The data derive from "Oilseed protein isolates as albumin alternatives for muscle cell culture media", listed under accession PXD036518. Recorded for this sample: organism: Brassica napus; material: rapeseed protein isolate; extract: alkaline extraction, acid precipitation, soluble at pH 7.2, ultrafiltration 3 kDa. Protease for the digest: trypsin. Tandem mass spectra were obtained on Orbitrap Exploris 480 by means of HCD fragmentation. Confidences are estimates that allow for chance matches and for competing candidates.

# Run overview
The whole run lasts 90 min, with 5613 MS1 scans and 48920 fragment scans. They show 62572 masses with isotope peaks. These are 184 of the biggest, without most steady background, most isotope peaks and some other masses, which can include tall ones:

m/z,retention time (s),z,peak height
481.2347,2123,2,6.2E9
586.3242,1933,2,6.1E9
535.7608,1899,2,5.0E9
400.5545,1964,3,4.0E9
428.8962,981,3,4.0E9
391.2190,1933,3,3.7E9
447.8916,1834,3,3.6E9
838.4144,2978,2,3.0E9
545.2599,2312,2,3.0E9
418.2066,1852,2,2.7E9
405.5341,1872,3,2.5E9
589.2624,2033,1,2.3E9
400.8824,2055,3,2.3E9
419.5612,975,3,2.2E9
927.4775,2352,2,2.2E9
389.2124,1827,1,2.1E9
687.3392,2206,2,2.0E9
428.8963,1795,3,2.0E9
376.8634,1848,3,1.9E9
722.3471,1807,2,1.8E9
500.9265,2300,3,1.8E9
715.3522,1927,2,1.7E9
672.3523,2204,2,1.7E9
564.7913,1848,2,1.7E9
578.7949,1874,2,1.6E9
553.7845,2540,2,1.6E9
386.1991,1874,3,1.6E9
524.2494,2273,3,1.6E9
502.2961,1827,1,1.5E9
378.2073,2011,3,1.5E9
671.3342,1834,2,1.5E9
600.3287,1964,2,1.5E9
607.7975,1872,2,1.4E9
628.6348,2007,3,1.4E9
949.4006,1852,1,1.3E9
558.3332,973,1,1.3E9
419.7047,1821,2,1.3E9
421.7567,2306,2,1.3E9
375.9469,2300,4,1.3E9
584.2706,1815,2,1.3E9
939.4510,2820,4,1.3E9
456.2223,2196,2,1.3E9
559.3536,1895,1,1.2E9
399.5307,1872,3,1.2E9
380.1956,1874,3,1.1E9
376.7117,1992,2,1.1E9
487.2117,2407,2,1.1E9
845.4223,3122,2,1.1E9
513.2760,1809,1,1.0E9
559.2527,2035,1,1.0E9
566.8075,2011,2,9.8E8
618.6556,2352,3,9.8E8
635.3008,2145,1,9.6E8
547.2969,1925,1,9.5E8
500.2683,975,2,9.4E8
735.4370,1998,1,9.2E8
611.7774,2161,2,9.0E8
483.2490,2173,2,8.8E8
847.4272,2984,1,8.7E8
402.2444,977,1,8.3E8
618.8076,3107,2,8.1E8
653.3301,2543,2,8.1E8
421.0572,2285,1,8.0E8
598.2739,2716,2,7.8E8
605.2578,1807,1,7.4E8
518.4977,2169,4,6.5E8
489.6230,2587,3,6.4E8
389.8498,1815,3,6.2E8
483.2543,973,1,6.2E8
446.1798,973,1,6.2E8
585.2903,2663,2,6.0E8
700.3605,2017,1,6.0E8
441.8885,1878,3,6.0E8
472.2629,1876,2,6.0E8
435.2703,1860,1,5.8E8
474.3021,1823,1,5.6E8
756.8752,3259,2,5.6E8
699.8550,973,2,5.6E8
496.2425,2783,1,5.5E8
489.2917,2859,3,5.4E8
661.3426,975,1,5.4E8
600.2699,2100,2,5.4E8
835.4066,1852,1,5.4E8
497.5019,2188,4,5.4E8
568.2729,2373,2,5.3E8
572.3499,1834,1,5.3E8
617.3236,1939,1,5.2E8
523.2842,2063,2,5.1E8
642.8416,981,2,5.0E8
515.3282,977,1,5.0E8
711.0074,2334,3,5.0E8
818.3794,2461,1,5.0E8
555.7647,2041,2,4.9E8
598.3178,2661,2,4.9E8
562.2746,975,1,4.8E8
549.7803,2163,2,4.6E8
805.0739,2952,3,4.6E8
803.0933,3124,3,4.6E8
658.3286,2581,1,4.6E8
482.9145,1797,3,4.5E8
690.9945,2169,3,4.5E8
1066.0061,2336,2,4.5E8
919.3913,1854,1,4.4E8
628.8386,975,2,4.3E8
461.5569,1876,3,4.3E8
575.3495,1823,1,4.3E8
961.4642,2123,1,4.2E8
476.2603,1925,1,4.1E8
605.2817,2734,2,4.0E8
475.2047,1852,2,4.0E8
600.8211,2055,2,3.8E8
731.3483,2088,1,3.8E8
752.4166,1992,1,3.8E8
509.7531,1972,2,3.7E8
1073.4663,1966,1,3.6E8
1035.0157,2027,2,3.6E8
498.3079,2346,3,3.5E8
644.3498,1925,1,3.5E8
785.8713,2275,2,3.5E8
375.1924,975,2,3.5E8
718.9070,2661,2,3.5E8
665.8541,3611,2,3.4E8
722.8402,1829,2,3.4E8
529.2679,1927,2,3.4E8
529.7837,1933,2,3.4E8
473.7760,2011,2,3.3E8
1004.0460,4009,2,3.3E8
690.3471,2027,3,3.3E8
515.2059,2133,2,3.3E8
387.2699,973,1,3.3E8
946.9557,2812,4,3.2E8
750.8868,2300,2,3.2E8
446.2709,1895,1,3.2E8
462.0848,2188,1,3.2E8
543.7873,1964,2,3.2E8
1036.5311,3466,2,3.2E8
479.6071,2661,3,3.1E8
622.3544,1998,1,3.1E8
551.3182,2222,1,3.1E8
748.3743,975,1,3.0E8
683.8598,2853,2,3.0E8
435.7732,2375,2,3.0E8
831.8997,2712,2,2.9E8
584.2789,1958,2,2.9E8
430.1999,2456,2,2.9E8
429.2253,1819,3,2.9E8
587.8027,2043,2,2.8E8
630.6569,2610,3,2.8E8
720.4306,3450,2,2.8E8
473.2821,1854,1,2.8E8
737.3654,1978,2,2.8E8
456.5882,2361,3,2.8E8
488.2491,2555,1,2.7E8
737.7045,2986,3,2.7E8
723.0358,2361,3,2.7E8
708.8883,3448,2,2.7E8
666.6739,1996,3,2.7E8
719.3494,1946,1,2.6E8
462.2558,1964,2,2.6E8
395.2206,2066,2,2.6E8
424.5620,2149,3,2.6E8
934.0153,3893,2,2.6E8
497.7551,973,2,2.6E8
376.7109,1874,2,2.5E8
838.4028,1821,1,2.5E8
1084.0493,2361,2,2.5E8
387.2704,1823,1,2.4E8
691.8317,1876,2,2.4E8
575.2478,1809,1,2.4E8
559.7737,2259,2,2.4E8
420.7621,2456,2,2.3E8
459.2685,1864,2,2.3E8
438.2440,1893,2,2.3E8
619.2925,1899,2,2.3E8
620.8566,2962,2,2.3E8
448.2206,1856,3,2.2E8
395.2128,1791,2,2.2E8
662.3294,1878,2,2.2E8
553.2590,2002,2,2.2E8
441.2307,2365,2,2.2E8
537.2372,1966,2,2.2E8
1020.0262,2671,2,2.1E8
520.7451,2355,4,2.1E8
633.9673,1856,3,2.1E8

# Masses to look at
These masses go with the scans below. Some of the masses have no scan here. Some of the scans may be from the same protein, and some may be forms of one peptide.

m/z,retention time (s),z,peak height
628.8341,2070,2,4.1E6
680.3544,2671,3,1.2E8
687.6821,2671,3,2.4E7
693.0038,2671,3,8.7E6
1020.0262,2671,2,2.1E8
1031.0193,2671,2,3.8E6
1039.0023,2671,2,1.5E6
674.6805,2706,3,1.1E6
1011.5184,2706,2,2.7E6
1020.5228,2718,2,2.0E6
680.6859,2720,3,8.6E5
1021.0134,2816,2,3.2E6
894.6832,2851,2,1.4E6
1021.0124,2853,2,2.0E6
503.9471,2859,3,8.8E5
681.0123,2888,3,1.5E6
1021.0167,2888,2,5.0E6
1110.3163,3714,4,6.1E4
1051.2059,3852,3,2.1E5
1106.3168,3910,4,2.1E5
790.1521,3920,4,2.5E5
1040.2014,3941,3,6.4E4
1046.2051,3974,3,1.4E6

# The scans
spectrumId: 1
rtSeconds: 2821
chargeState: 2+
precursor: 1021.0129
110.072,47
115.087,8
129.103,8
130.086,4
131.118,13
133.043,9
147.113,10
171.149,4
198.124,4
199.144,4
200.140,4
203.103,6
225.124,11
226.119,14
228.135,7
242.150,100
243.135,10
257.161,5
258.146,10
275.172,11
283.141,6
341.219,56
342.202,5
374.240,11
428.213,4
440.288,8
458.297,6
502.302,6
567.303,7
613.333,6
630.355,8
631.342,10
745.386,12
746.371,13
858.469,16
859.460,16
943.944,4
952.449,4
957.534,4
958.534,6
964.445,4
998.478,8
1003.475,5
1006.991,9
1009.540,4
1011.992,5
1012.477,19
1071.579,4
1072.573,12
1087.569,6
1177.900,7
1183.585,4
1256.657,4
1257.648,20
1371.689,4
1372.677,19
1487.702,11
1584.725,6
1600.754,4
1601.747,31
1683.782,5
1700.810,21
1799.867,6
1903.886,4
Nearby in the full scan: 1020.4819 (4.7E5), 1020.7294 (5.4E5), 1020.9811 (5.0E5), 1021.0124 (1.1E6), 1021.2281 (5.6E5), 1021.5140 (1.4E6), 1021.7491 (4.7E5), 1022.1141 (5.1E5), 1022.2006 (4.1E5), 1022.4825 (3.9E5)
Peak annotations:
mz,ion
147.113,y1 +K
275.172,y2 +Q
374.240,y3 +V
502.302,y4 +Q
630.355,y5 +Q
745.386,y6 +D
858.469,y7 +L
957.534,y8 +V
1072.573,y9 +N(+0.98)
1257.648,y11 +GQ
1372.677,y12 +N(+0.98)
1487.702,y13 +D
1601.747,y14 +N
1700.810,y15 +V
1799.867,y16 +V
242.150,b2 +IQ
341.219,b3 +V
440.288,b4 +V
129.103,y1-H2O
130.086,y1-NH3
257.161,y2-H2O
258.146,y2-NH3
613.333,y5-NH3
1584.725,y14-NH3
1683.782,y15-NH3
225.124,b2-NH3
171.149,int(VV-CO)
199.144,int(VV)
200.140,int(QV-CO)
228.135,int(QV)
428.213,int(VVND)
Potential peptides: {"IQVVNDN(+0.98)GQN(+0.98)VLDQQVQK": "low, 40%", "IQVVNDN(+0.98)GQNVLDQ(+0.98)QVQK": "low, 40%", "IQVVNDN(+0.98)GQ(+0.98)NVLDQQVQK": "very low, 15%"}

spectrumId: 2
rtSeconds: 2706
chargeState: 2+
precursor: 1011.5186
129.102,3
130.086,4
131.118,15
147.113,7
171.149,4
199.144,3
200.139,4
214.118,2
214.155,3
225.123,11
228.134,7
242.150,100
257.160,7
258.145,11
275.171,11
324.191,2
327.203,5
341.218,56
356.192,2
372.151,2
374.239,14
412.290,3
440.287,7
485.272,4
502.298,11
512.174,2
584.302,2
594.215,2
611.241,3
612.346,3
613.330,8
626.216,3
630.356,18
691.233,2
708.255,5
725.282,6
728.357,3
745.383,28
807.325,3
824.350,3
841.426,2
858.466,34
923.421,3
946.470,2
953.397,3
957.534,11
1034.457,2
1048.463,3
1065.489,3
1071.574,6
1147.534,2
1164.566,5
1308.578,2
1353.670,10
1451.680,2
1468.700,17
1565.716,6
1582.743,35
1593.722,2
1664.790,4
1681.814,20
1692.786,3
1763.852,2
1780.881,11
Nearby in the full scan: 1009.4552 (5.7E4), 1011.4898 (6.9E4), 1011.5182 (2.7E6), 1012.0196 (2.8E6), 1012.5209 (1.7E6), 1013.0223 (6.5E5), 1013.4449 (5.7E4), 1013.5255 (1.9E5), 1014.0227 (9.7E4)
Peak annotations:
mz,ion
147.113,y1 +K
275.171,y2 +Q
374.239,y3 +V
502.298,y4 +Q
630.356,y5 +Q
745.383,y6 +D
858.466,y7 +L
957.534,y8 +V
1071.574,y9 +N
1353.670,y12 +N(-17.03)GQ
1468.700,y13 +D
1582.743,y14 +N
1681.814,y15 +V
1780.881,y16 +V
242.150,b2 +IQ
341.218,b3 +V
440.287,b4 +V
1065.489,b10
1164.566,b11 +V
129.102,y1-H2O
130.086,y1-NH3
257.160,y2-H2O
258.145,y2-NH3
485.272,y4-NH3
613.330,y5-NH3
728.357,y6-NH3
1451.680,y13-NH3
1565.716,y14-NH3
1664.790,y15-NH3
1763.852,y16-NH3
225.123,b2-NH3
324.191,b3-NH3
1048.463,b10-NH3
1147.534,b11-NH3
214.155,a2
412.290,a4
171.149,int(VV-CO)
199.144,int(VV)
200.139,int(QV-CO)
214.118,int(VN)
228.134,int(QV)
327.203,int(QVV)
356.192,int(QQV)
372.151,int(DQQ)
Potential peptides: {"IQVVNDN(-17.03)GQNVLDQQVQK": "low, 45%", "IQVVNDNGQ(-17.03)NVLDQQVQK": "very low, 25%"}

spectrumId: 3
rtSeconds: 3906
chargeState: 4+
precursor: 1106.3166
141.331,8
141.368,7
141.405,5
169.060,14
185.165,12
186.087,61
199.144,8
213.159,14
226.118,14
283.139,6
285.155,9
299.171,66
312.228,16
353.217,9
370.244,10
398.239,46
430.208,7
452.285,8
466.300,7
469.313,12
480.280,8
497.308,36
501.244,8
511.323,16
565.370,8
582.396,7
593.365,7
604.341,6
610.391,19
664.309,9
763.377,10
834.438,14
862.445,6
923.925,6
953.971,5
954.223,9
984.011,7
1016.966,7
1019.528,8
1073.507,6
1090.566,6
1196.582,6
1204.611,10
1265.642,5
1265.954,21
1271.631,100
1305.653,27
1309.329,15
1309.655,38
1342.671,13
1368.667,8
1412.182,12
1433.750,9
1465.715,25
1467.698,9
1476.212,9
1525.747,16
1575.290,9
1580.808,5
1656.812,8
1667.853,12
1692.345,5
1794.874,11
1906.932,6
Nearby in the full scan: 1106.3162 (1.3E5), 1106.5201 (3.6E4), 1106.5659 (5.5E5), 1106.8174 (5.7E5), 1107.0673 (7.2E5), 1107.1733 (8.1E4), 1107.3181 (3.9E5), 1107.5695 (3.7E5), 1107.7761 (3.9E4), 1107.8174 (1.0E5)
Peak annotations:
mz,ion
604.341,y6
1019.528,y10
1090.566,y11 +A
1204.611,y12 +N
1305.653,y13 +T
1433.750,y14 +K
1580.808,y15 +F
1667.853,y16 +S
984.011,y18++ +WI
1368.667,y24++
1412.182,y25++ +S
1476.212,y26++ +Q
1525.747,y27++ +V
1575.290,y28++ +V
1656.812,y29++ +Y
1692.345,y30++ +A
1196.582,y32+++ +GF
1906.932,y34++ +PQ
1271.631,y34+++
1309.329,y35+++ +I
186.087,b2 +GQ
299.171,b3 +L
398.239,b4 +V
497.308,b5 +V
610.391,b6 +I
1467.698,y26-NH3++
169.060,b2-NH3
480.280,b5-NH3
593.365,b6-NH3
370.244,a4
469.313,a5
582.396,a6
185.165,int(LV-CO)
199.144,int(VV)
213.159,int(LV)
226.118,int(PQ)
283.139,int(PQG)
312.228,int(LVV)
430.208,int(PQGF)
501.244,int(PQGFA)
664.309,int(PQGFAY)
1309.655,y35+++ isotope
Potential peptides: {"GQLVVIPQGFAYVVQSHQNNFEWISFKTNANAMVSTLAGR": "high, 99%"}

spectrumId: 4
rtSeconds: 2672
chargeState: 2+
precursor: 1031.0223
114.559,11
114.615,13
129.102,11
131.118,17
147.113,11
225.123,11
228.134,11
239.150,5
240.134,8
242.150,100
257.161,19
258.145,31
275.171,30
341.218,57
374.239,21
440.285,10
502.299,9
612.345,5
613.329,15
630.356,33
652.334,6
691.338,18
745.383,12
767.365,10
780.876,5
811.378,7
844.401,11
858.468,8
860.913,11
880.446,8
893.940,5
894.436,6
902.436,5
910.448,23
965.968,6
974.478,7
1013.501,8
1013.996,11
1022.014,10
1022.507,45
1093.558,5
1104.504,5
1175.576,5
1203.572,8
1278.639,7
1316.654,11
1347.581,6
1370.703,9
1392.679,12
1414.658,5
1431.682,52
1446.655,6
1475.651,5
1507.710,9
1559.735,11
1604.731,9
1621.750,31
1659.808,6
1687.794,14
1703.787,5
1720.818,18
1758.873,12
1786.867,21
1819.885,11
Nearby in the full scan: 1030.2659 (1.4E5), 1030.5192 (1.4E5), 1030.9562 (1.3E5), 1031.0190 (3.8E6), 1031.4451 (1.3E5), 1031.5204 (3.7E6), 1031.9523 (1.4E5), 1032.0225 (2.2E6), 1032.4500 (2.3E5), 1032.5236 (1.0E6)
Peak annotations:
mz,ion
147.113,y1 +K
275.171,y2 +Q
374.239,y3 +V
502.299,y4 +Q
630.356,y5 +Q
745.383,y6 +D
858.468,y7 +L
1370.703,y12
1507.710,y13 +D(+21.98)
1621.750,y14 +N
811.378,y14++
1720.818,y15 +V
860.913,y15++
1819.885,y16 +V
910.448,y16++
974.478,y17++ +Q
242.150,b2 +IQ
341.218,b3 +V
440.285,b4 +V
691.338,b6 +ND(+21.98)
1104.504,b10
1203.572,b11 +V
1316.654,b12 +L
1431.682,b13 +D
1559.735,b14 +Q
1687.794,b15 +Q
1786.867,b16 +V
129.102,y1-H2O
257.161,y2-H2O
258.145,y2-NH3
613.329,y5-NH3
1604.731,y14-NH3
1703.787,y15-NH3
965.968,y17-NH3++
225.123,b2-NH3
1414.658,b13-NH3
1175.576,a11
1659.808,a15
1758.873,a16
1022.014,precursor-H2O++
1022.507,precursor-NH3++
228.134,int(QV)
Potential peptides: {"IQVVNDNGQNVLDQQVQK plus a sodium ion in place of a proton (+21.982 Da), site not determined": "fairly high, 90%"}

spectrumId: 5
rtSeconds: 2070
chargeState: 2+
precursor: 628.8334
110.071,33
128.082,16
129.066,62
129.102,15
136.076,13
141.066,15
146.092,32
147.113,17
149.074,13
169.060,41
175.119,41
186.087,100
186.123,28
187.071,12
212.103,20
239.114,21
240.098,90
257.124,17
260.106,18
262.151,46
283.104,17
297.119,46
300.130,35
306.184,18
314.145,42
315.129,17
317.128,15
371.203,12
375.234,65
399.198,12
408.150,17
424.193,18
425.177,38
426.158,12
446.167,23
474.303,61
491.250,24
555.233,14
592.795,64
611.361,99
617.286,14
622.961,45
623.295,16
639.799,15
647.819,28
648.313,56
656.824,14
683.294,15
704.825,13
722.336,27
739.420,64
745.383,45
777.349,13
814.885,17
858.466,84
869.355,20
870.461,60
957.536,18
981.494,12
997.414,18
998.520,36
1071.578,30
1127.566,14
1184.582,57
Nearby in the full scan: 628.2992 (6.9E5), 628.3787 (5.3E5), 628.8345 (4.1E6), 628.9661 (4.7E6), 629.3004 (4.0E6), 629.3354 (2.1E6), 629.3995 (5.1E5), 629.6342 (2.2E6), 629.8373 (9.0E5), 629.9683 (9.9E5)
Relative to scan 4, the neutral mass is about 804.38 Da lighter. Recurring here: scan 4's y1, y6 and y7. Moved by the same mass: that scan's b10 to 300.130 (b3 here), b11 to 399.198 (b4 here).
Peak annotations:
mz,ion
147.113,y1 +K
745.383,y6
858.466,y7 +L
957.536,y8 +V
1071.578,y9 +N
186.087,b2 +GQ
300.130,b3 +N
399.198,b4 +V
129.102,y1-H2O
169.060,b2-NH3
283.104,b3-NH3
371.203,a4
Potential peptides: {"GQNVLDQQVQK": "high, 99%"}

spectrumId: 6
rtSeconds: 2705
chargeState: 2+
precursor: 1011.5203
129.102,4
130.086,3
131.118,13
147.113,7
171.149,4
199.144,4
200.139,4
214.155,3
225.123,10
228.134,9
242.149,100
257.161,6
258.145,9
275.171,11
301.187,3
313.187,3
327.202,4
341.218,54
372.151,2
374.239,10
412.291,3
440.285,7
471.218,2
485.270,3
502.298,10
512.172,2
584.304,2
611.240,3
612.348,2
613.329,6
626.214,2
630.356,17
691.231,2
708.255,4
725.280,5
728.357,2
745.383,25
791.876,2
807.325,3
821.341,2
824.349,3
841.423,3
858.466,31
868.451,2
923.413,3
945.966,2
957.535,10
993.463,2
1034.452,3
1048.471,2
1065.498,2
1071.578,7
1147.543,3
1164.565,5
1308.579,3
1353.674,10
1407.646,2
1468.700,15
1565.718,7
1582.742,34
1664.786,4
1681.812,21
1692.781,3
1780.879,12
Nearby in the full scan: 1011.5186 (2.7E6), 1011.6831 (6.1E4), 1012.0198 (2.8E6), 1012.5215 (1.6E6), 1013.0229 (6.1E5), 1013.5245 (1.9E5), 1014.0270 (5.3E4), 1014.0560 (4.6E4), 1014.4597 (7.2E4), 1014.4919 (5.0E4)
Peak annotations:
mz,ion
147.113,y1 +K
275.171,y2 +Q
374.239,y3 +V
502.298,y4 +Q
630.356,y5 +Q
745.383,y6 +D
858.466,y7 +L
957.535,y8 +V
1071.578,y9 +N
1353.674,y12 +N(-17.03)GQ
1468.700,y13 +D
1582.742,y14 +N
791.876,y14++
1681.812,y15 +V
1780.879,y16 +V
242.149,b2 +IQ
341.218,b3 +V
440.285,b4 +V
1065.498,b10
1164.565,b11 +V
129.102,y1-H2O
130.086,y1-NH3
257.161,y2-H2O
258.145,y2-NH3
485.270,y4-NH3
613.329,y5-NH3
728.357,y6-NH3
1565.718,y14-NH3
1664.786,y15-NH3
945.966,y17-H2O++
225.123,b2-NH3
1048.471,b10-NH3
1147.543,b11-NH3
214.155,a2
412.291,a4
171.149,int(VV-CO)
199.144,int(VV)
200.139,int(QV-CO)
228.134,int(QV)
313.187,int(VVN)
327.202,int(QVV)
372.151,int(DQQ)
471.218,int(DQQV)
Potential peptides: {"IQVVNDN(-17.03)GQNVLDQQVQK": "low, 45%", "IQVVNDNGQ(-17.03)NVLDQQVQK": "very low, 25%"}

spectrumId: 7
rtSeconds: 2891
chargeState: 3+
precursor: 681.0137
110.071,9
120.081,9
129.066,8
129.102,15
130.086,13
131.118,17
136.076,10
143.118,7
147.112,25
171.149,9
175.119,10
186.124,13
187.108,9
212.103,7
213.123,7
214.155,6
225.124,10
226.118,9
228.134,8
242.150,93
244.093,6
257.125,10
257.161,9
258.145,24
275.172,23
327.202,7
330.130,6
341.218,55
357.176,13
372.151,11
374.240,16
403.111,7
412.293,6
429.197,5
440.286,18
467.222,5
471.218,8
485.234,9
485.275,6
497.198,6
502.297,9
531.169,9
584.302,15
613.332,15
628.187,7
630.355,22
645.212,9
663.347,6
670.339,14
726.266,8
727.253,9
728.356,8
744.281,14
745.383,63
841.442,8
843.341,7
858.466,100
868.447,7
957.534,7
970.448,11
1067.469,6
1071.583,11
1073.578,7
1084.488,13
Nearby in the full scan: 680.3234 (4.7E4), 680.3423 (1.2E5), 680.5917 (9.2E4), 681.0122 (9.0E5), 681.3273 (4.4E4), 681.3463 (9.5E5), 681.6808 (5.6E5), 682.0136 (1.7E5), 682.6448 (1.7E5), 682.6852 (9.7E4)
Relative to scan 4, the neutral mass is about 20.01 Da lighter. Recurring here: that scan's b4, y1, y2, y3, y4, y5, y6 and y7. Moved by the same mass: that scan's b10 to 1084.488.
Peak annotations:
mz,ion
147.112,y1 +K
275.172,y2 +Q
374.240,y3 +V
502.297,y4 +Q
630.355,y5 +Q
745.383,y6 +D
858.466,y7 +L
957.534,y8 +V
1071.583,y9 +N
242.150,b2 +IQ
341.218,b3 +V
440.286,b4 +V
670.339,b6 +N(+0.98)D
970.448,b9 +N(+0.98)GQ
1084.488,b10 +N
129.102,y1-H2O
130.086,y1-NH3
257.161,y2-H2O
258.145,y2-NH3
485.275,y4-NH3
613.332,y5-NH3
728.356,y6-NH3
841.442,y7-NH3
225.124,b2-NH3
1067.469,b10-NH3
214.155,a2
412.293,a4
228.134,int(QV)
244.093,int(DQ)
257.125,int(QQ)
327.202,int(QVV)
330.130,int(VN(+0.98)D)
357.176,int(LDQ)
372.151,int(DQQ)
403.111,int(N(+0.98)DN(+0.98)G)
429.197,int(VVN(+0.98)D)
471.218,int(DQQV)
485.234,int(LDQQ)
Potential peptides: {"IQVVN(+0.98)DN(+0.98)GQNVLDQQVQK": "fairly high, 85%"}

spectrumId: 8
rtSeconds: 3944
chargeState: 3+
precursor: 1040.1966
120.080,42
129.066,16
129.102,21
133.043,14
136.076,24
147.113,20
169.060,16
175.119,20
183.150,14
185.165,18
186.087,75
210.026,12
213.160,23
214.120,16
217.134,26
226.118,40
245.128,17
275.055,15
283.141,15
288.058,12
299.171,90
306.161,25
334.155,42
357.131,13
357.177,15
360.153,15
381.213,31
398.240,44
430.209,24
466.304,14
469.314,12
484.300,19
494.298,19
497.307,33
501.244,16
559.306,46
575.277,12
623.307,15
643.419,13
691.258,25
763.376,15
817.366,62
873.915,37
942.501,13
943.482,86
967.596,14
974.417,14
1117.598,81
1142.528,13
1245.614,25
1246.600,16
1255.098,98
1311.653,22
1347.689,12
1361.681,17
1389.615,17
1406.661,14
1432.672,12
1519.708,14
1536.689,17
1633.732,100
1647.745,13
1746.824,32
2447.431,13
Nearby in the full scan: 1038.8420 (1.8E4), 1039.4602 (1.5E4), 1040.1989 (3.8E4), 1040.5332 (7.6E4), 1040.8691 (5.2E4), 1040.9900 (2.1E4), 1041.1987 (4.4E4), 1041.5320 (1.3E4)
Peak annotations:
mz,ion
147.113,y1 +K
381.213,y3 +SF
494.298,y4 +I
1432.672,y11
1519.708,y12 +S
1647.745,y13 +Q
1746.824,y14 +V
873.915,y14++
1255.098,y21++
1311.653,y22++ +I
186.087,b2 +GQ
299.171,b3 +L
398.240,b4 +V
497.307,b5 +V
129.102,y1-H2O
575.277,y9-H2O++
169.060,b2-NH3
469.314,a5
283.141,int(PQG)
430.209,int(PQGF)
501.244,int(PQGFA)
120.080,F immonium
136.076,Y immonium
Potential peptides: {"GQLVVIPQGFAYVVQSHQN(-17.03)NFEWISFK": "very low, 30%", "GQLVVIPQGFAYVVQSHQNN(-17.03)FEWISFK": "very low, 30%", "GQLVVIPQGFAYVVQSHQ(-17.03)NNFEWISFK": "very low, 15%"}

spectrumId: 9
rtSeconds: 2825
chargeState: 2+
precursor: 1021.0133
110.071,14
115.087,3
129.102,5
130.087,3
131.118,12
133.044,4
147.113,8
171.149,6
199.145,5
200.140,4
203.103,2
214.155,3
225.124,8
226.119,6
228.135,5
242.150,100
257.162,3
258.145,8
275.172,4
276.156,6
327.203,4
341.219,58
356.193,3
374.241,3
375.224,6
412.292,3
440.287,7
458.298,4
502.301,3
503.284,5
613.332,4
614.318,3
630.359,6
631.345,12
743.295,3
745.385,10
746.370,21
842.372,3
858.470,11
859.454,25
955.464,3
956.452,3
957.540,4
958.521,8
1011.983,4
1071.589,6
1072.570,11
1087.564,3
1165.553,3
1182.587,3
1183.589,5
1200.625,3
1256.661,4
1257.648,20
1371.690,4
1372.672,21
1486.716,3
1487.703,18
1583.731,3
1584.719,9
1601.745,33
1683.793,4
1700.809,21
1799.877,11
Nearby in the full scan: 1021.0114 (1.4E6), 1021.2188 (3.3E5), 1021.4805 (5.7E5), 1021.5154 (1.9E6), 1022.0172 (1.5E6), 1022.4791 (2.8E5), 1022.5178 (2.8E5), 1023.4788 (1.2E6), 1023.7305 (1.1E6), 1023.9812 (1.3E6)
The same neutral mass as scan 7, in a different charge state. A modification may sit on another residue here, which would move the fragments between the two sites. Recurring here: scan 7's b2, b3, b4, y1, y2 and y3.
Peak annotations:
mz,ion
147.113,y1 +K
275.172,y2 +Q
374.241,y3 +V
503.284,y4 +Q(+0.98)
631.345,y5 +Q
746.370,y6 +D
859.454,y7 +L
958.521,y8 +V
1072.570,y9 +N
1200.625,y10 +Q
1257.648,y11 +G
1372.672,y12 +N(+0.98)
1487.703,y13 +D
1601.745,y14 +N
1700.809,y15 +V
1799.877,y16 +V
242.150,b2 +IQ
341.219,b3 +V
440.287,b4 +V
1182.587,b11
129.102,y1-H2O
130.087,y1-NH3
257.162,y2-H2O
258.145,y2-NH3
614.318,y5-NH3
1183.589,y10-NH3
1583.731,y14-H2O
1584.719,y14-NH3
1683.793,y15-NH3
955.464,y17-H2O++
225.124,b2-NH3
1165.553,b11-NH3
214.155,a2
412.292,a4
171.149,int(VV-CO)
199.145,int(VV)
200.140,int(QV-CO)
228.135,int(QV)
327.203,int(QVV)
Potential peptides: {"IQVVNDN(+0.98)GQNVLDQQ(+0.98)VQK": "low, 60%", "IQVVNDN(+0.98)GQNVLDQQVQ(+0.98)K": "very low, 25%", "IQVVNDN(+0.98)GQNVLDQ(+0.98)QVQK": "very low, 10%"}

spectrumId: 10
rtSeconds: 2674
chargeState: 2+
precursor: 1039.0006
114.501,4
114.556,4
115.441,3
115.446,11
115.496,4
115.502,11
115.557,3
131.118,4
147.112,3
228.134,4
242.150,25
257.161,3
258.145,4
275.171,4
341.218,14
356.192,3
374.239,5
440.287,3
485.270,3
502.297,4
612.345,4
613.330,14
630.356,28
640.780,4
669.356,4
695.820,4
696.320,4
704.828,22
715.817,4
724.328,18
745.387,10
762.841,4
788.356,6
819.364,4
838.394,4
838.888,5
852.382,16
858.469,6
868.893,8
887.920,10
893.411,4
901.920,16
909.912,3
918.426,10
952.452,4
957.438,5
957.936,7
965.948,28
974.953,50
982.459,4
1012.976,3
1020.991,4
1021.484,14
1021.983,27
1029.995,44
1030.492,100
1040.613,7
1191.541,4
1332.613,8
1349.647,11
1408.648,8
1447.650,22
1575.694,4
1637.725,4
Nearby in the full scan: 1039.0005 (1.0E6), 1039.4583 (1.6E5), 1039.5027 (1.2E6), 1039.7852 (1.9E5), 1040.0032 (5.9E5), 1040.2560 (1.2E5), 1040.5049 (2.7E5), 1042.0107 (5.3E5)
Peak annotations: no ion series assigned
Potential peptides: unassigned

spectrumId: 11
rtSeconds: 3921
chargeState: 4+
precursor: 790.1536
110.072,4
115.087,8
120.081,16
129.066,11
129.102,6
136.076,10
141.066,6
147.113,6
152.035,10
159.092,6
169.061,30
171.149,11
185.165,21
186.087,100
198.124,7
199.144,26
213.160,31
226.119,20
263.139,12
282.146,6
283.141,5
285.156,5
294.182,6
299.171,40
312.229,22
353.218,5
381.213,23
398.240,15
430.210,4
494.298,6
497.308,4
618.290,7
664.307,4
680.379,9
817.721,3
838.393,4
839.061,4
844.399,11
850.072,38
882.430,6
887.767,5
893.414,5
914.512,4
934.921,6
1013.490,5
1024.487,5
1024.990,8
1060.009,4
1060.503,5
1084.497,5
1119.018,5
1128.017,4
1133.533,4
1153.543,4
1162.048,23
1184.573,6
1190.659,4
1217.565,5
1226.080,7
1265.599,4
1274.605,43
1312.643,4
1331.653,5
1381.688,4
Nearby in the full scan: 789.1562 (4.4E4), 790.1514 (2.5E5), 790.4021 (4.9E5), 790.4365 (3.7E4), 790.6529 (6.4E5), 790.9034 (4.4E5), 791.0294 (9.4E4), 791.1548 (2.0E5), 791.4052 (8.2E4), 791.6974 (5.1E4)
Peak annotations: no ion series assigned
Potential peptides: unidentified

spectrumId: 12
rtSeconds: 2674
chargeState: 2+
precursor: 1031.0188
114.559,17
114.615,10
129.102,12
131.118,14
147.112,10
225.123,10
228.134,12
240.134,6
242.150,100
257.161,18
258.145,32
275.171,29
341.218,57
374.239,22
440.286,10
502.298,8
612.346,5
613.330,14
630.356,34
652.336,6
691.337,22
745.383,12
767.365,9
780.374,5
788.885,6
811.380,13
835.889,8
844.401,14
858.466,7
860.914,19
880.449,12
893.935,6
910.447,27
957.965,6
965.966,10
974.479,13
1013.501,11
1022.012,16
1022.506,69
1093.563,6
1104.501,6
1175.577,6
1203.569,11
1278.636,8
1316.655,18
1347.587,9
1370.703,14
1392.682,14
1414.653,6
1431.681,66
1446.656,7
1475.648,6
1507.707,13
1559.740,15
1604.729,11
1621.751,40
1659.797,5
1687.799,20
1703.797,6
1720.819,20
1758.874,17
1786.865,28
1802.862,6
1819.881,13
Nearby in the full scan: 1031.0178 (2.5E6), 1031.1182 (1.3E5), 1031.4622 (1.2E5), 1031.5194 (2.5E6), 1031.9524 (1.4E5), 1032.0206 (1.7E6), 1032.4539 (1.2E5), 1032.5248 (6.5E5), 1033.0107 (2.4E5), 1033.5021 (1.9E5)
The same precursor as scan 4 and at about the same time. Recurring here: that scan's y13, y14, y14++, y15, y15++, y16, y16++ and y17++.
Peak annotations:
mz,ion
147.112,y1 +K
275.171,y2 +Q
374.239,y3 +V
502.298,y4 +Q
630.356,y5 +Q
745.383,y6 +D
858.466,y7 +L
1370.703,y12
1507.707,y13 +D(+21.98)
1621.751,y14 +N
811.380,y14++
1720.819,y15 +V
860.914,y15++
1819.881,y16 +V
910.447,y16++
974.479,y17++ +Q
242.150,b2 +IQ
341.218,b3 +V
440.286,b4 +V
691.337,b6 +ND(+21.98)
1104.501,b10
1203.569,b11 +V
1316.655,b12 +L
1431.681,b13 +D
1559.740,b14 +Q
1687.799,b15 +Q
1786.865,b16 +V
129.102,y1-H2O
257.161,y2-H2O
258.145,y2-NH3
613.330,y5-NH3
1604.729,y14-NH3
1703.797,y15-NH3
1802.862,y16-NH3
965.966,y17-NH3++
225.123,b2-NH3
1414.653,b13-NH3
1175.577,a11
1659.797,a15
1758.874,a16
1022.012,precursor-H2O++
1022.506,precursor-NH3++
228.134,int(QV)
Potential peptides: {"IQVVNDNGQNVLDQQVQK + a sodium ion in place of a proton (+21.982 Da) (site open)": "fairly high, 90%"}

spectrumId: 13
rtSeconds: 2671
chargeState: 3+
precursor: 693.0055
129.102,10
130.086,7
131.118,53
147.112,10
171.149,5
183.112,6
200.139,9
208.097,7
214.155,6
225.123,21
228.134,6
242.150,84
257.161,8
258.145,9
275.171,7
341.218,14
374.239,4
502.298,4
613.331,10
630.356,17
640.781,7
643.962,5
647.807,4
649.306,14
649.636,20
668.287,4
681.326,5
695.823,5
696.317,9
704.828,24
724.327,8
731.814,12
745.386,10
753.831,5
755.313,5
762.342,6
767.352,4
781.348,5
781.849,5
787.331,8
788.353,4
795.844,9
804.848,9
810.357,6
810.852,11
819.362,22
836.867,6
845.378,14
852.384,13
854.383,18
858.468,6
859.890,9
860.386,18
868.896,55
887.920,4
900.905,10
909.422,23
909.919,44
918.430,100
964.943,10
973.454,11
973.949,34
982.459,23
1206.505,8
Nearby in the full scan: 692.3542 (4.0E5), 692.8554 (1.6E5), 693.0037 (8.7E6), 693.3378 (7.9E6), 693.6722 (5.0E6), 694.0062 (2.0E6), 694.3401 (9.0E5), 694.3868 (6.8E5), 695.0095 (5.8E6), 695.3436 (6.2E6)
Peak annotations: no ion series assigned
Potential peptides: none found

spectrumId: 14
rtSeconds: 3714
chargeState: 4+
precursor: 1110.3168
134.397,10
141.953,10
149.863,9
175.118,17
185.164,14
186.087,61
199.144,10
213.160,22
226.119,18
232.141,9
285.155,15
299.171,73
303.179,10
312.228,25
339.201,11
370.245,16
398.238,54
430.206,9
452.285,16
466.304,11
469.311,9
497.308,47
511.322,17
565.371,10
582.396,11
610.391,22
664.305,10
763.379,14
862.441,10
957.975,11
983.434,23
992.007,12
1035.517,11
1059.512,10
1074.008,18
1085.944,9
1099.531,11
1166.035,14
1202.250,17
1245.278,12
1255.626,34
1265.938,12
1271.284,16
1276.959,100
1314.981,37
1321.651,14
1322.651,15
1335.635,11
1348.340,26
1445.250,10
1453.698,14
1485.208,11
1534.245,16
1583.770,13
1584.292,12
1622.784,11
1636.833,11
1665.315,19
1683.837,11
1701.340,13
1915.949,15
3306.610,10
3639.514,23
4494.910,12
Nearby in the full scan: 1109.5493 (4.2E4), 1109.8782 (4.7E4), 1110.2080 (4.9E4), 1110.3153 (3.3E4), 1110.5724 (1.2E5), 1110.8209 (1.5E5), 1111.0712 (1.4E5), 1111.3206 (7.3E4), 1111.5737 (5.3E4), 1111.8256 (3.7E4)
Relative to scan 3, this peptide measures about 16.00 Da heavier. The peaks in common include scan 3's b2, b3, b4, b5 and b6. Moved by the same mass, divided by the ion's charge: scan 3's y10 to 1035.517, y13 to 1321.651, y16 to 1683.837, y18++ to 992.007, y34+++ to 1276.959.
Peak annotations:
mz,ion
175.118,y1 +R
232.141,y2 +G
303.179,y3 +A
1035.517,y10
1321.651,y13 +TNA
1683.837,y16 +SFK
992.007,y18++ +WI
1276.959,y34+++
186.087,b2 +GQ
299.171,b3 +L
398.238,b4 +V
497.308,b5 +V
610.391,b6 +I
370.245,a4
469.311,a5
582.396,a6
312.228,int(LVV)
339.201,int(IPQ)
430.206,int(PQGF)
664.305,int(PQGFAY)
1322.651,y13 isotope
Potential peptides: {"GQLVVIPQGFAYVVQSHQNNFEWISFKTNANAM(+15.99)VSTLAGR": "fairly high, 90%"}

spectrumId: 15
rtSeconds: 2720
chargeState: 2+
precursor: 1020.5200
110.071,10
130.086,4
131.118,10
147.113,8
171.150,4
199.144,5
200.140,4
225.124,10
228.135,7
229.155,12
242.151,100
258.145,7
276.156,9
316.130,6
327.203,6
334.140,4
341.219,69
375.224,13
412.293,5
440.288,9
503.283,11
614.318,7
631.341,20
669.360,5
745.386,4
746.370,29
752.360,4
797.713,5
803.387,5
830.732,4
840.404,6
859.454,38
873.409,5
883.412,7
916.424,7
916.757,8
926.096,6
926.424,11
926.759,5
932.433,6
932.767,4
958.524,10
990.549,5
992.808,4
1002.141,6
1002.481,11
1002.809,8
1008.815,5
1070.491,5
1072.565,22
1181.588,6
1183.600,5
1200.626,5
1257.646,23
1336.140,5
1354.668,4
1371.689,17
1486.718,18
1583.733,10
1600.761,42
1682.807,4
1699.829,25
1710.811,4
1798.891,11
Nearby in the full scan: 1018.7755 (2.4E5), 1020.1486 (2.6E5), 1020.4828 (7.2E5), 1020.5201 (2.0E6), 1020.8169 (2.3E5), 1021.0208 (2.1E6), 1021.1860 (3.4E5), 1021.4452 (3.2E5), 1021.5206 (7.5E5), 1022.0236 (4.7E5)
Relative to scan 7, this peptide measures about 0.99 Da lighter. Recurring here: scan 7's b2, b3, b4 and y1. Moved by the same mass: scan 7's b6 to 669.360.
Peak annotations:
mz,ion
147.113,y1 +K
276.156,y2 +Q(+0.98)
375.224,y3 +V
503.283,y4 +Q
631.341,y5 +Q
746.370,y6 +D
859.454,y7 +L
958.524,y8 +V
1072.565,y9 +N
1200.626,y10 +Q
1257.646,y11 +G
1371.689,y12 +N
1486.718,y13 +D
1600.761,y14 +N
1699.829,y15 +V
1798.891,y16 +V
242.151,b2 +IQ
341.219,b3 +V
440.288,b4 +V
669.360,b6 +ND
1181.588,b11
130.086,y1-NH3
258.145,y2-H2O
614.318,y5-NH3
1183.600,y10-NH3
1354.668,y12-NH3
1583.733,y14-NH3
1682.807,y15-NH3
225.124,b2-NH3
412.293,a4
171.150,int(VV-CO)
199.144,int(VV)
200.140,int(QV-CO)
228.135,int(QV)
327.203,int(QVV)
Potential peptides: {"IQVVNDNGQNVLDQQVQ(+0.98)K": "high, 99%"}

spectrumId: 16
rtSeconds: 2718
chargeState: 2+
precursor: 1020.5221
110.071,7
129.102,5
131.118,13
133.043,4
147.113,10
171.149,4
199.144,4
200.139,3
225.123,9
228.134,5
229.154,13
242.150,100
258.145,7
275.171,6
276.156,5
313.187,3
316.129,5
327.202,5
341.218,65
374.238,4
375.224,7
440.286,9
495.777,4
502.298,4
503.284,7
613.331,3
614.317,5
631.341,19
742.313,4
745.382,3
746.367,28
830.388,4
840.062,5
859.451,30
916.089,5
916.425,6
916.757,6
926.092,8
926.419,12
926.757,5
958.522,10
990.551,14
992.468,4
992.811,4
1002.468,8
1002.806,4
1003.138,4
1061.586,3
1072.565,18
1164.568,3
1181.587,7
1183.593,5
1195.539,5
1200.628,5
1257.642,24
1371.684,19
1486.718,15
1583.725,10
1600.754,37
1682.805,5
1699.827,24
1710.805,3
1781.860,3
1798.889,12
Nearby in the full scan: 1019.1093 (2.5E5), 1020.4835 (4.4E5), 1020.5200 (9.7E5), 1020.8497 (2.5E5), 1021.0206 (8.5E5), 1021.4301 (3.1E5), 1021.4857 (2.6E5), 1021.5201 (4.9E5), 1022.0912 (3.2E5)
Same precursor as scan 15 and at about the same time. Shared peaks include scan 15's y9, y10, y11, y12, y13, y14, y15 and y16.
Peak annotations:
mz,ion
147.113,y1 +K
276.156,y2 +Q(+0.98)
375.224,y3 +V
503.284,y4 +Q
631.341,y5 +Q
746.367,y6 +D
859.451,y7 +L
958.522,y8 +V
1072.565,y9 +N
1200.628,y10 +Q
1257.642,y11 +G
1371.684,y12 +N
1486.718,y13 +D
1600.754,y14 +N
1699.827,y15 +V
1798.889,y16 +V
242.150,b2 +IQ
341.218,b3 +V
440.286,b4 +V
1181.587,b11
129.102,y1-H2O
258.145,y2-H2O
614.317,y5-NH3
1183.593,y10-NH3
1583.725,y14-NH3
1682.805,y15-NH3
1781.860,y16-NH3
225.123,b2-NH3
1164.568,b11-NH3
171.149,int(VV-CO)
199.144,int(VV)
200.139,int(QV-CO)
228.134,int(QV)
313.187,int(VVN)
327.202,int(QVV)
Potential peptides: {"IQVVNDNGQNVLDQQVQ(+0.98)K": "medium, 75%", "IQVVNDNGQNVLDQQ(+0.98)VQK": "very low, 15%", "IQVVNDNGQNVLDQ(+0.98)QVQK": "very low, 5%"}

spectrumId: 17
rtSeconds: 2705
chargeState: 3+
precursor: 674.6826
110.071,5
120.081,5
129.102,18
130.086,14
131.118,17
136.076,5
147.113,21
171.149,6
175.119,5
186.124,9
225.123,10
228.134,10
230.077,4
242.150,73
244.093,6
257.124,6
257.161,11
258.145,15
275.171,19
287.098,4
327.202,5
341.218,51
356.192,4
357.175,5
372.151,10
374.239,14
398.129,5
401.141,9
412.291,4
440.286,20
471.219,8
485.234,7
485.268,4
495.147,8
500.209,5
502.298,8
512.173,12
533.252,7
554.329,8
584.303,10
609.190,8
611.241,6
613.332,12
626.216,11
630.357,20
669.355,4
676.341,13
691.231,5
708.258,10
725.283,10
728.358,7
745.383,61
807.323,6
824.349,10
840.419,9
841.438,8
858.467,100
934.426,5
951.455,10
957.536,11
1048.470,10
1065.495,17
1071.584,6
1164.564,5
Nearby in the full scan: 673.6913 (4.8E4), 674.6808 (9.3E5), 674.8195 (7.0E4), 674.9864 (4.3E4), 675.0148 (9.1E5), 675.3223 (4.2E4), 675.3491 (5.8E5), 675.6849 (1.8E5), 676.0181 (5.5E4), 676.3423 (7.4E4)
Relative to scan 15, this peptide measures about 18.00 Da lighter. Shared peaks include scan 15's b2, b3, b4, b6 and y1.
Peak annotations:
mz,ion
147.113,y1 +K
275.171,y2 +Q
374.239,y3 +V
502.298,y4 +Q
630.357,y5 +Q
745.383,y6 +D
858.467,y7 +L
957.536,y8 +V
1071.584,y9 +N
242.150,b2 +IQ
341.218,b3 +V
440.286,b4 +V
554.329,b5 +N
669.355,b6 +D
840.419,b8 +NG
951.455,b9 +Q(-17.03)
1065.495,b10 +N
1164.564,b11 +V
129.102,y1-H2O
130.086,y1-NH3
257.161,y2-H2O
258.145,y2-NH3
485.268,y4-NH3
613.332,y5-NH3
728.358,y6-NH3
841.438,y7-NH3
225.123,b2-NH3
934.426,b9-NH3
1048.470,b10-NH3
412.291,a4
228.134,int(QV)
230.077,int(ND)
244.093,int(DQ)
257.124,int(QQ)
287.098,int(DNG)
327.202,int(QVV)
356.192,int(QQV)
357.175,int(LDQ)
372.151,int(DQQ)
398.129,int(DNGQ(-17.03))
401.141,int(NDNG)
471.219,int(DQQV)
485.234,int(LDQQ)
Potential peptides: {"IQVVNDNGQ(-17.03)NVLDQQVQK": "low, 55%", "IQVVNDN(-17.03)GQNVLDQQVQK": "very low, 15%"}

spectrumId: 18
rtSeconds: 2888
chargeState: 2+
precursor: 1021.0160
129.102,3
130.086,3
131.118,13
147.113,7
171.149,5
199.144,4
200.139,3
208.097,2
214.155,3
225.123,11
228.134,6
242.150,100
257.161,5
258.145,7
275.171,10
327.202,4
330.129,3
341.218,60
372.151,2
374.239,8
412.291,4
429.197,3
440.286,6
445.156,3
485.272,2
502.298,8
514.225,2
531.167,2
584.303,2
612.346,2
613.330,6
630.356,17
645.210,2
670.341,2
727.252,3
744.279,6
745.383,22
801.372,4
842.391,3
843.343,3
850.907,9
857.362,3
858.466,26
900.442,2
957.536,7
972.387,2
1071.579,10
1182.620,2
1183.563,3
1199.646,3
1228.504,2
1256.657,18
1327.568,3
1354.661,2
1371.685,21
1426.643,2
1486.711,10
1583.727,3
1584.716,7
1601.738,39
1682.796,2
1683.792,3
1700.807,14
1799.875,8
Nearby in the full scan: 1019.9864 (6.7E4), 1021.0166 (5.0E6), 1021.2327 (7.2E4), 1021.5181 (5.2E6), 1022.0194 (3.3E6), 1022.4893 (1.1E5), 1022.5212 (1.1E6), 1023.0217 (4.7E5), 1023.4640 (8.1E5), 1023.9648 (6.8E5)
The same neutral mass as scan 7, in a different charge state and at about the same time. Recurring here: scan 7's y2, y3, y4, y5, y6, y7, y8 and y9.
Peak annotations:
mz,ion
147.113,y1 +K
275.171,y2 +Q
374.239,y3 +V
502.298,y4 +Q
630.356,y5 +Q
745.383,y6 +D
858.466,y7 +L
957.536,y8 +V
1071.579,y9 +N
1199.646,y10 +Q
1256.657,y11 +G
1371.685,y12 +N(+0.98)
1486.711,y13 +D
1601.738,y14 +N(+0.98)
801.372,y14++
1700.807,y15 +V
850.907,y15++
1799.875,y16 +V
900.442,y16++
242.150,b2 +IQ
341.218,b3 +V
440.286,b4 +V
670.341,b6 +N(+0.98)D
842.391,b8 +N(+0.98)G
1183.563,b11 +QNV
129.102,y1-H2O
130.086,y1-NH3
257.161,y2-H2O
258.145,y2-NH3
485.272,y4-NH3
613.330,y5-NH3
1182.620,y10-NH3
1354.661,y12-NH3
1583.727,y14-H2O
1584.716,y14-NH3
1682.796,y15-H2O
1683.792,y15-NH3
225.123,b2-NH3
214.155,a2
412.291,a4
171.149,int(VV-CO)
199.144,int(VV)
200.139,int(QV-CO)
228.134,int(QV)
327.202,int(QVV)
330.129,int(VN(+0.98)D)
372.151,int(DQQ)
429.197,int(VVN(+0.98)D)
445.156,int(VN(+0.98)DN(+0.98))
Potential peptides: {"IQVVN(+0.98)DN(+0.98)GQNVLDQQVQK": "high, 99%"}

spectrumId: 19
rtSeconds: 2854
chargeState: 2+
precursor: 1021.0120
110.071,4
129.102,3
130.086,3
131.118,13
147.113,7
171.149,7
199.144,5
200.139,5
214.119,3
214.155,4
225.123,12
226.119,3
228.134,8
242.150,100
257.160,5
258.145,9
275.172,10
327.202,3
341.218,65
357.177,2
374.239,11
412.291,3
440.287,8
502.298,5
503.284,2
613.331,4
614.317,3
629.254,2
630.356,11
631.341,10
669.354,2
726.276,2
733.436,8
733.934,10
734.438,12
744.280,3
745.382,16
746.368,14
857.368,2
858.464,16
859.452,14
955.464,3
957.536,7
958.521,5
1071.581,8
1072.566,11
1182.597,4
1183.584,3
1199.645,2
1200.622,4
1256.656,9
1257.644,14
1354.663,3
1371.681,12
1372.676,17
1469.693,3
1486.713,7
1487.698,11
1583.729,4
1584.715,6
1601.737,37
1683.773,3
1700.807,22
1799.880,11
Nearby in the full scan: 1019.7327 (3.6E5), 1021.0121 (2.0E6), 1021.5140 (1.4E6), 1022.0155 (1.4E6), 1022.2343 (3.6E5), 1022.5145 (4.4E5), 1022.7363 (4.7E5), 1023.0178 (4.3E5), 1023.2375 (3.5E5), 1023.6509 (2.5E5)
Peak annotations:
mz,ion
147.113,y1 +K
275.172,y2 +Q
374.239,y3 +V
503.284,y4 +Q(+0.98)
631.341,y5 +Q
746.368,y6 +D
859.452,y7 +L
958.521,y8 +V
1072.566,y9 +N
1200.622,y10 +Q
1257.644,y11 +G
1372.676,y12 +N(+0.98)
1487.698,y13 +D
1601.737,y14 +N
1700.807,y15 +V
1799.880,y16 +V
242.150,b2 +IQ
341.218,b3 +V
440.287,b4 +V
669.354,b6 +ND
129.102,y1-H2O
130.086,y1-NH3
257.160,y2-H2O
258.145,y2-NH3
614.317,y5-NH3
1354.663,y12-H2O
1469.693,y13-H2O
1583.729,y14-H2O
1584.715,y14-NH3
1683.773,y15-NH3
955.464,y17-H2O++
225.123,b2-NH3
214.155,a2
412.291,a4
171.149,int(VV-CO)
199.144,int(VV)
200.139,int(QV-CO)
214.119,int(VN)
228.134,int(QV)
327.202,int(QVV)
357.177,int(LDQ)
Potential peptides: {"IQVVNDN(+0.98)GQNVLDQQ(+0.98)VQK": "very low, 35%", "IQVVNDN(+0.98)GQNVLDQ(+0.98)QVQK": "very low, 30%", "IQVVNDN(+0.98)GQN(+0.98)VLDQQVQK": "very low, 25%", "IQVVNDN(+0.98)GQ(+0.98)NVLDQQVQK": "very low, 5%"}

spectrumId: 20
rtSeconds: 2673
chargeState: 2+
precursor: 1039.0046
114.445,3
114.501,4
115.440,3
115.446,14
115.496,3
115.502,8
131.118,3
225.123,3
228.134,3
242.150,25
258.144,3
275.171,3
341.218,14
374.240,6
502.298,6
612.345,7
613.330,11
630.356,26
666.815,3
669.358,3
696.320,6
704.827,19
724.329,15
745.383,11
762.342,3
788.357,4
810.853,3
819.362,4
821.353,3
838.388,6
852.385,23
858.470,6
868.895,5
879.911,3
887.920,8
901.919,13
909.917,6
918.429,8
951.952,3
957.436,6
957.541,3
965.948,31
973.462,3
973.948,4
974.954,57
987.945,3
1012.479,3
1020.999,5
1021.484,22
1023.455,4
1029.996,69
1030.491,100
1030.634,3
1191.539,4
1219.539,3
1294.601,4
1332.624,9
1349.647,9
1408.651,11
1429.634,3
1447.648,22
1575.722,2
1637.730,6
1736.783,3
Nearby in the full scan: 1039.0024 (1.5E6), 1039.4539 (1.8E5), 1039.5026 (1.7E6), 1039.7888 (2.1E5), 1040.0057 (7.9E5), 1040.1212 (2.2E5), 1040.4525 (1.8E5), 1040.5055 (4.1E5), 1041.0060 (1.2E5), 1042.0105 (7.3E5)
Peak annotations: no ion series assigned
Potential peptides: no confident match

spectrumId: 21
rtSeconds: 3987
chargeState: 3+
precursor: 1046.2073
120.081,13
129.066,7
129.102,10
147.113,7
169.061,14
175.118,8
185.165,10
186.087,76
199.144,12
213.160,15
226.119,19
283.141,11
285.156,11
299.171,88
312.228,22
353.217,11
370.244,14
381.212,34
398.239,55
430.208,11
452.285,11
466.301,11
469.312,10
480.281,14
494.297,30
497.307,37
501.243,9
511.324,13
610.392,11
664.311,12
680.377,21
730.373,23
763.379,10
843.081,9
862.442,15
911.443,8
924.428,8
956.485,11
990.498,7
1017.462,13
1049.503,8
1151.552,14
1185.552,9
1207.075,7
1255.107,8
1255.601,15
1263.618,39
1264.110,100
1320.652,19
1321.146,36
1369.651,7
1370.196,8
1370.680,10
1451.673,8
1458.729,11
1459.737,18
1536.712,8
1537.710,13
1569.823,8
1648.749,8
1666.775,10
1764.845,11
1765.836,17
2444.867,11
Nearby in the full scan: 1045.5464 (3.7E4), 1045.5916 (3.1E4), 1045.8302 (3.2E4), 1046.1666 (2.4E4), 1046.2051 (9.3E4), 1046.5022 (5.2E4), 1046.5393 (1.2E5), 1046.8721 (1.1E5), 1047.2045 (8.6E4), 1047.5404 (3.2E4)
Compared with scan 3, this peptide measures about 1285.64 Da lighter. Shared peaks include scan 3's b2, b3, b4, b5 and b6. Moved by the same mass, divided by the ion's charge: scan 3's y30++ to 1049.503 (y17++ here), y34++ to 1264.110 (y21++ here).
Peak annotations:
mz,ion
147.113,y1 +K
381.212,y3 +SF
494.297,y4 +I
680.377,y5 +W
956.485,y7 +FE
1185.552,y9 +NN(+0.98)
1537.710,y12 +SHQ
1764.845,y14 +VQ
1049.503,y17++ +AYV
1151.552,y19++ +GF
1264.110,y21++ +PQ
1320.652,y22++ +I
186.087,b2 +GQ
299.171,b3 +L
398.239,b4 +V
497.307,b5 +V
610.392,b6 +I
129.102,y1-H2O
1648.749,y13-NH3
1207.075,y20-NH3++
1255.107,y21-H2O++
1255.601,y21-NH3++
169.061,b2-NH3
480.281,b5-NH3
370.244,a4
469.312,a5
185.165,int(LV-CO)
199.144,int(VV)
213.160,int(LV)
226.119,int(PQ)
283.141,int(PQG)
312.228,int(LVV)
430.208,int(PQGF)
501.243,int(PQGFA)
664.311,int(PQGFAY)
120.081,F immonium
1321.146,y22++ isotope
1765.836,y14 isotope
Potential peptides: {"GQLVVIPQGFAYVVQSHQNN(+0.98)FEWISFK": "low, 60%", "GQLVVIPQGFAYVVQSHQN(+0.98)NFEWISFK": "low, 40%"}

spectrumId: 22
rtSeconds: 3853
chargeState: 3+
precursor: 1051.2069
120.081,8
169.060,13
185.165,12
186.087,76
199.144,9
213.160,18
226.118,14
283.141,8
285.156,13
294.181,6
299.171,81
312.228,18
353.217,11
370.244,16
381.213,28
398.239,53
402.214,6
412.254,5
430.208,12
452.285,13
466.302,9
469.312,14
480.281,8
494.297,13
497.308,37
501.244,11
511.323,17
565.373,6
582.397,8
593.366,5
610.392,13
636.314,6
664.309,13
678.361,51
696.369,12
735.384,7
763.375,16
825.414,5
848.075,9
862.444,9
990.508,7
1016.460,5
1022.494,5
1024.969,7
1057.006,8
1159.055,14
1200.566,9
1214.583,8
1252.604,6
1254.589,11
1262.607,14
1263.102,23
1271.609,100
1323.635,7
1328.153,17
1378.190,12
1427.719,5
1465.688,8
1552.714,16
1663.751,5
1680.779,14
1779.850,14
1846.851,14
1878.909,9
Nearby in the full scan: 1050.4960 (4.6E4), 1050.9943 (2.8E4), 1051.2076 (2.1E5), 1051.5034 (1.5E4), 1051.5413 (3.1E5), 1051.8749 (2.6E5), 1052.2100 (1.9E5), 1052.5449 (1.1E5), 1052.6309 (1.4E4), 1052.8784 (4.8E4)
Compared with scan 14, the neutral mass is about 1286.64 Da lighter. Shared peaks include scan 14's b2, b3, b4, b5 and b6.
Peak annotations:
mz,ion
294.181,y2 +FK
381.213,y3 +S
494.297,y4 +I
696.369,y5 +W(+15.99)
825.414,y6 +E
1200.566,y9 +NNF
1465.688,y11 +HQ
1552.714,y12 +S
1680.779,y13 +Q
1779.850,y14 +V
1878.909,y15 +V
1057.006,y17++ +AY
1159.055,y19++ +GF
1271.609,y21++ +PQ
1328.153,y22++ +I
186.087,b2 +GQ
299.171,b3 +L
398.239,b4 +V
497.308,b5 +V
610.392,b6 +I
678.361,y5-H2O
1663.751,y13-NH3
1262.607,y21-H2O++
1263.102,y21-NH3++
169.060,b2-NH3
480.281,b5-NH3
593.366,b6-NH3
370.244,a4
469.312,a5
582.397,a6
185.165,int(LV-CO)
199.144,int(VV)
213.160,int(LV)
226.118,int(PQ)
283.141,int(PQG)
312.228,int(LVV)
430.208,int(PQGF)
501.244,int(PQGFA)
664.309,int(PQGFAY)
120.081,F immonium
Potential peptides: {"GQLVVIPQGFAYVVQSHQNNFEW(+15.99)ISFK": "medium, 75%"}

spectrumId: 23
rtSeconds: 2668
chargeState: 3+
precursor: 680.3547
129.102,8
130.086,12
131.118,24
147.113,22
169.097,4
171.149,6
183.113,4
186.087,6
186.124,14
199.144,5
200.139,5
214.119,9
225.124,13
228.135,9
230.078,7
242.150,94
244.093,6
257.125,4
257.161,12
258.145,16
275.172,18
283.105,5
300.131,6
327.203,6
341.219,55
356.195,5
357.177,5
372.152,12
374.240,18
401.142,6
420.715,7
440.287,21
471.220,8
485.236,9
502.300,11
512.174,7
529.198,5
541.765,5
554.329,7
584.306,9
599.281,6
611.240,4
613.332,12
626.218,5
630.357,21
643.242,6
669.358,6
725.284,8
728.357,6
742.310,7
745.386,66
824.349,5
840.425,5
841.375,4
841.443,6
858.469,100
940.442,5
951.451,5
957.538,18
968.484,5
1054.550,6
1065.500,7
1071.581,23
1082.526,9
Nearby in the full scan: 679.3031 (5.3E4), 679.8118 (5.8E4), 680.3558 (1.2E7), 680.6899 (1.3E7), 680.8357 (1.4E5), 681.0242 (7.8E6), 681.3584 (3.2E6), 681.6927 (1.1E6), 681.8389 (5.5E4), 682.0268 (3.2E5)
Relative to scan 15, this peptide measures about 0.98 Da lighter. The peaks in common include that scan's b2, b3, b4, b6 and y1. Moved by the same mass: that scan's y2 to 275.172, y3 to 374.240, y4 to 502.300, y5 to 630.357, y6 to 745.386.
Peak annotations:
mz,ion
147.113,y1 +K
275.172,y2 +Q
374.240,y3 +V
502.300,y4 +Q
630.357,y5 +Q
745.386,y6 +D
858.469,y7 +L
957.538,y8 +V
1071.581,y9 +N
242.150,b2 +IQ
341.219,b3 +V
440.287,b4 +V
554.329,b5 +N
669.358,b6 +D
840.425,b8 +NG
968.484,b9 +Q
1082.526,b10 +N
129.102,y1-H2O
130.086,y1-NH3
257.161,y2-H2O
258.145,y2-NH3
613.332,y5-NH3
728.357,y6-NH3
841.443,y7-NH3
1054.550,y9-NH3
225.124,b2-NH3
951.451,b9-NH3
1065.500,b10-NH3
171.149,int(VV-CO)
186.087,int(GQ)
186.124,int(VN-CO)
199.144,int(VV)
200.139,int(QV-CO)
214.119,int(VN)
228.135,int(QV)
230.078,int(ND)
244.093,int(DQ)
257.125,int(QQ)
300.131,int(NGQ)
327.203,int(QVV)
356.195,int(QQV)
357.177,int(LDQ)
372.152,int(DQQ)
401.142,int(NDNG)
471.220,int(DQQV)
485.236,int(LDQQ)
Potential peptides: {"IQVVNDNGQNVLDQQVQK": "high, 99%"}

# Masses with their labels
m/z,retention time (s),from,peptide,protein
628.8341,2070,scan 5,GQNVLDQQVQK,CRU1
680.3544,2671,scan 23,IQVVNDNGQNVLDQQVQK,CRU1
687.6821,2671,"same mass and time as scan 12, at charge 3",IQVVNDNGQNVLDQQVQK + a sodium ion in place of a proton (+21.982 Da) (site open),CRU1
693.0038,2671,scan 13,unlabelled,-
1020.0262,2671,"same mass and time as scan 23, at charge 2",IQVVNDNGQNVLDQQVQK,CRU1
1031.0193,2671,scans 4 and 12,IQVVNDNGQNVLDQQVQK with a sodium ion in place of a proton (+21.982 Da) (unlocalised),CRU1
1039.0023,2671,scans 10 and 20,unlabelled,-
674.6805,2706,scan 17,IQVVNDNGQ(-17.03)NVLDQQVQK (uncertain),"CRU1, if the peptide is right"
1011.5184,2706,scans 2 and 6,IQVVNDN(-17.03)GQNVLDQQVQK (only a guess),"CRU1, if the peptide is right"
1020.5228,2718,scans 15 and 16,IQVVNDNGQNVLDQQVQ(+0.98)K,CRU1
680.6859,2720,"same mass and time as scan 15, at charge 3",IQVVNDNGQNVLDQQVQ(+0.98)K,CRU1
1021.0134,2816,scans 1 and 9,IQVVNDN(+0.98)GQNVLDQQ(+0.98)VQK (site uncertain),CRU1
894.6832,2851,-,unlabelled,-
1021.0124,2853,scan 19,IQVVNDN(+0.98)GQNVLDQQ(+0.98)VQK (site uncertain),CRU1
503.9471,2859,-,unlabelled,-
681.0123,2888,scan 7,IQVVN(+0.98)DN(+0.98)GQNVLDQQVQK,CRU1
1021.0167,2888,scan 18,IQVVN(+0.98)DN(+0.98)GQNVLDQQVQK,CRU1
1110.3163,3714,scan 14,GQLVVIPQGFAYVVQSHQNNFEWISFKTNANAM(+15.99)VSTLAGR,CRU1
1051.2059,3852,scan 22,GQLVVIPQGFAYVVQSHQNNFEW(+15.99)ISFK (uncertain),"CRU1, if the peptide is right"
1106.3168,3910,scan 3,GQLVVIPQGFAYVVQSHQNNFEWISFKTNANAMVSTLAGR,CRU1
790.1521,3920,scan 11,unlabelled,-
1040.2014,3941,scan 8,GQLVVIPQGFAYVVQSHQN(-17.03)NFEWISFK (only a guess),"CRU1, if the peptide is right"
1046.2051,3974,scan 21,GQLVVIPQGFAYVVQSHQNN(+0.98)FEWISFK (site uncertain),CRU1

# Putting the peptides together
- Scans 1, 3, 4, 5, 7, 9, 12, 14, 15, 16, 18, 19, 21 and 23: 4 peptides of Cruciferin CRU1 (CRU1, P33525). These scans cover residues 400-457 of its 509 residues. Scans 2, 6, 8, 17 and 22 may belong here too.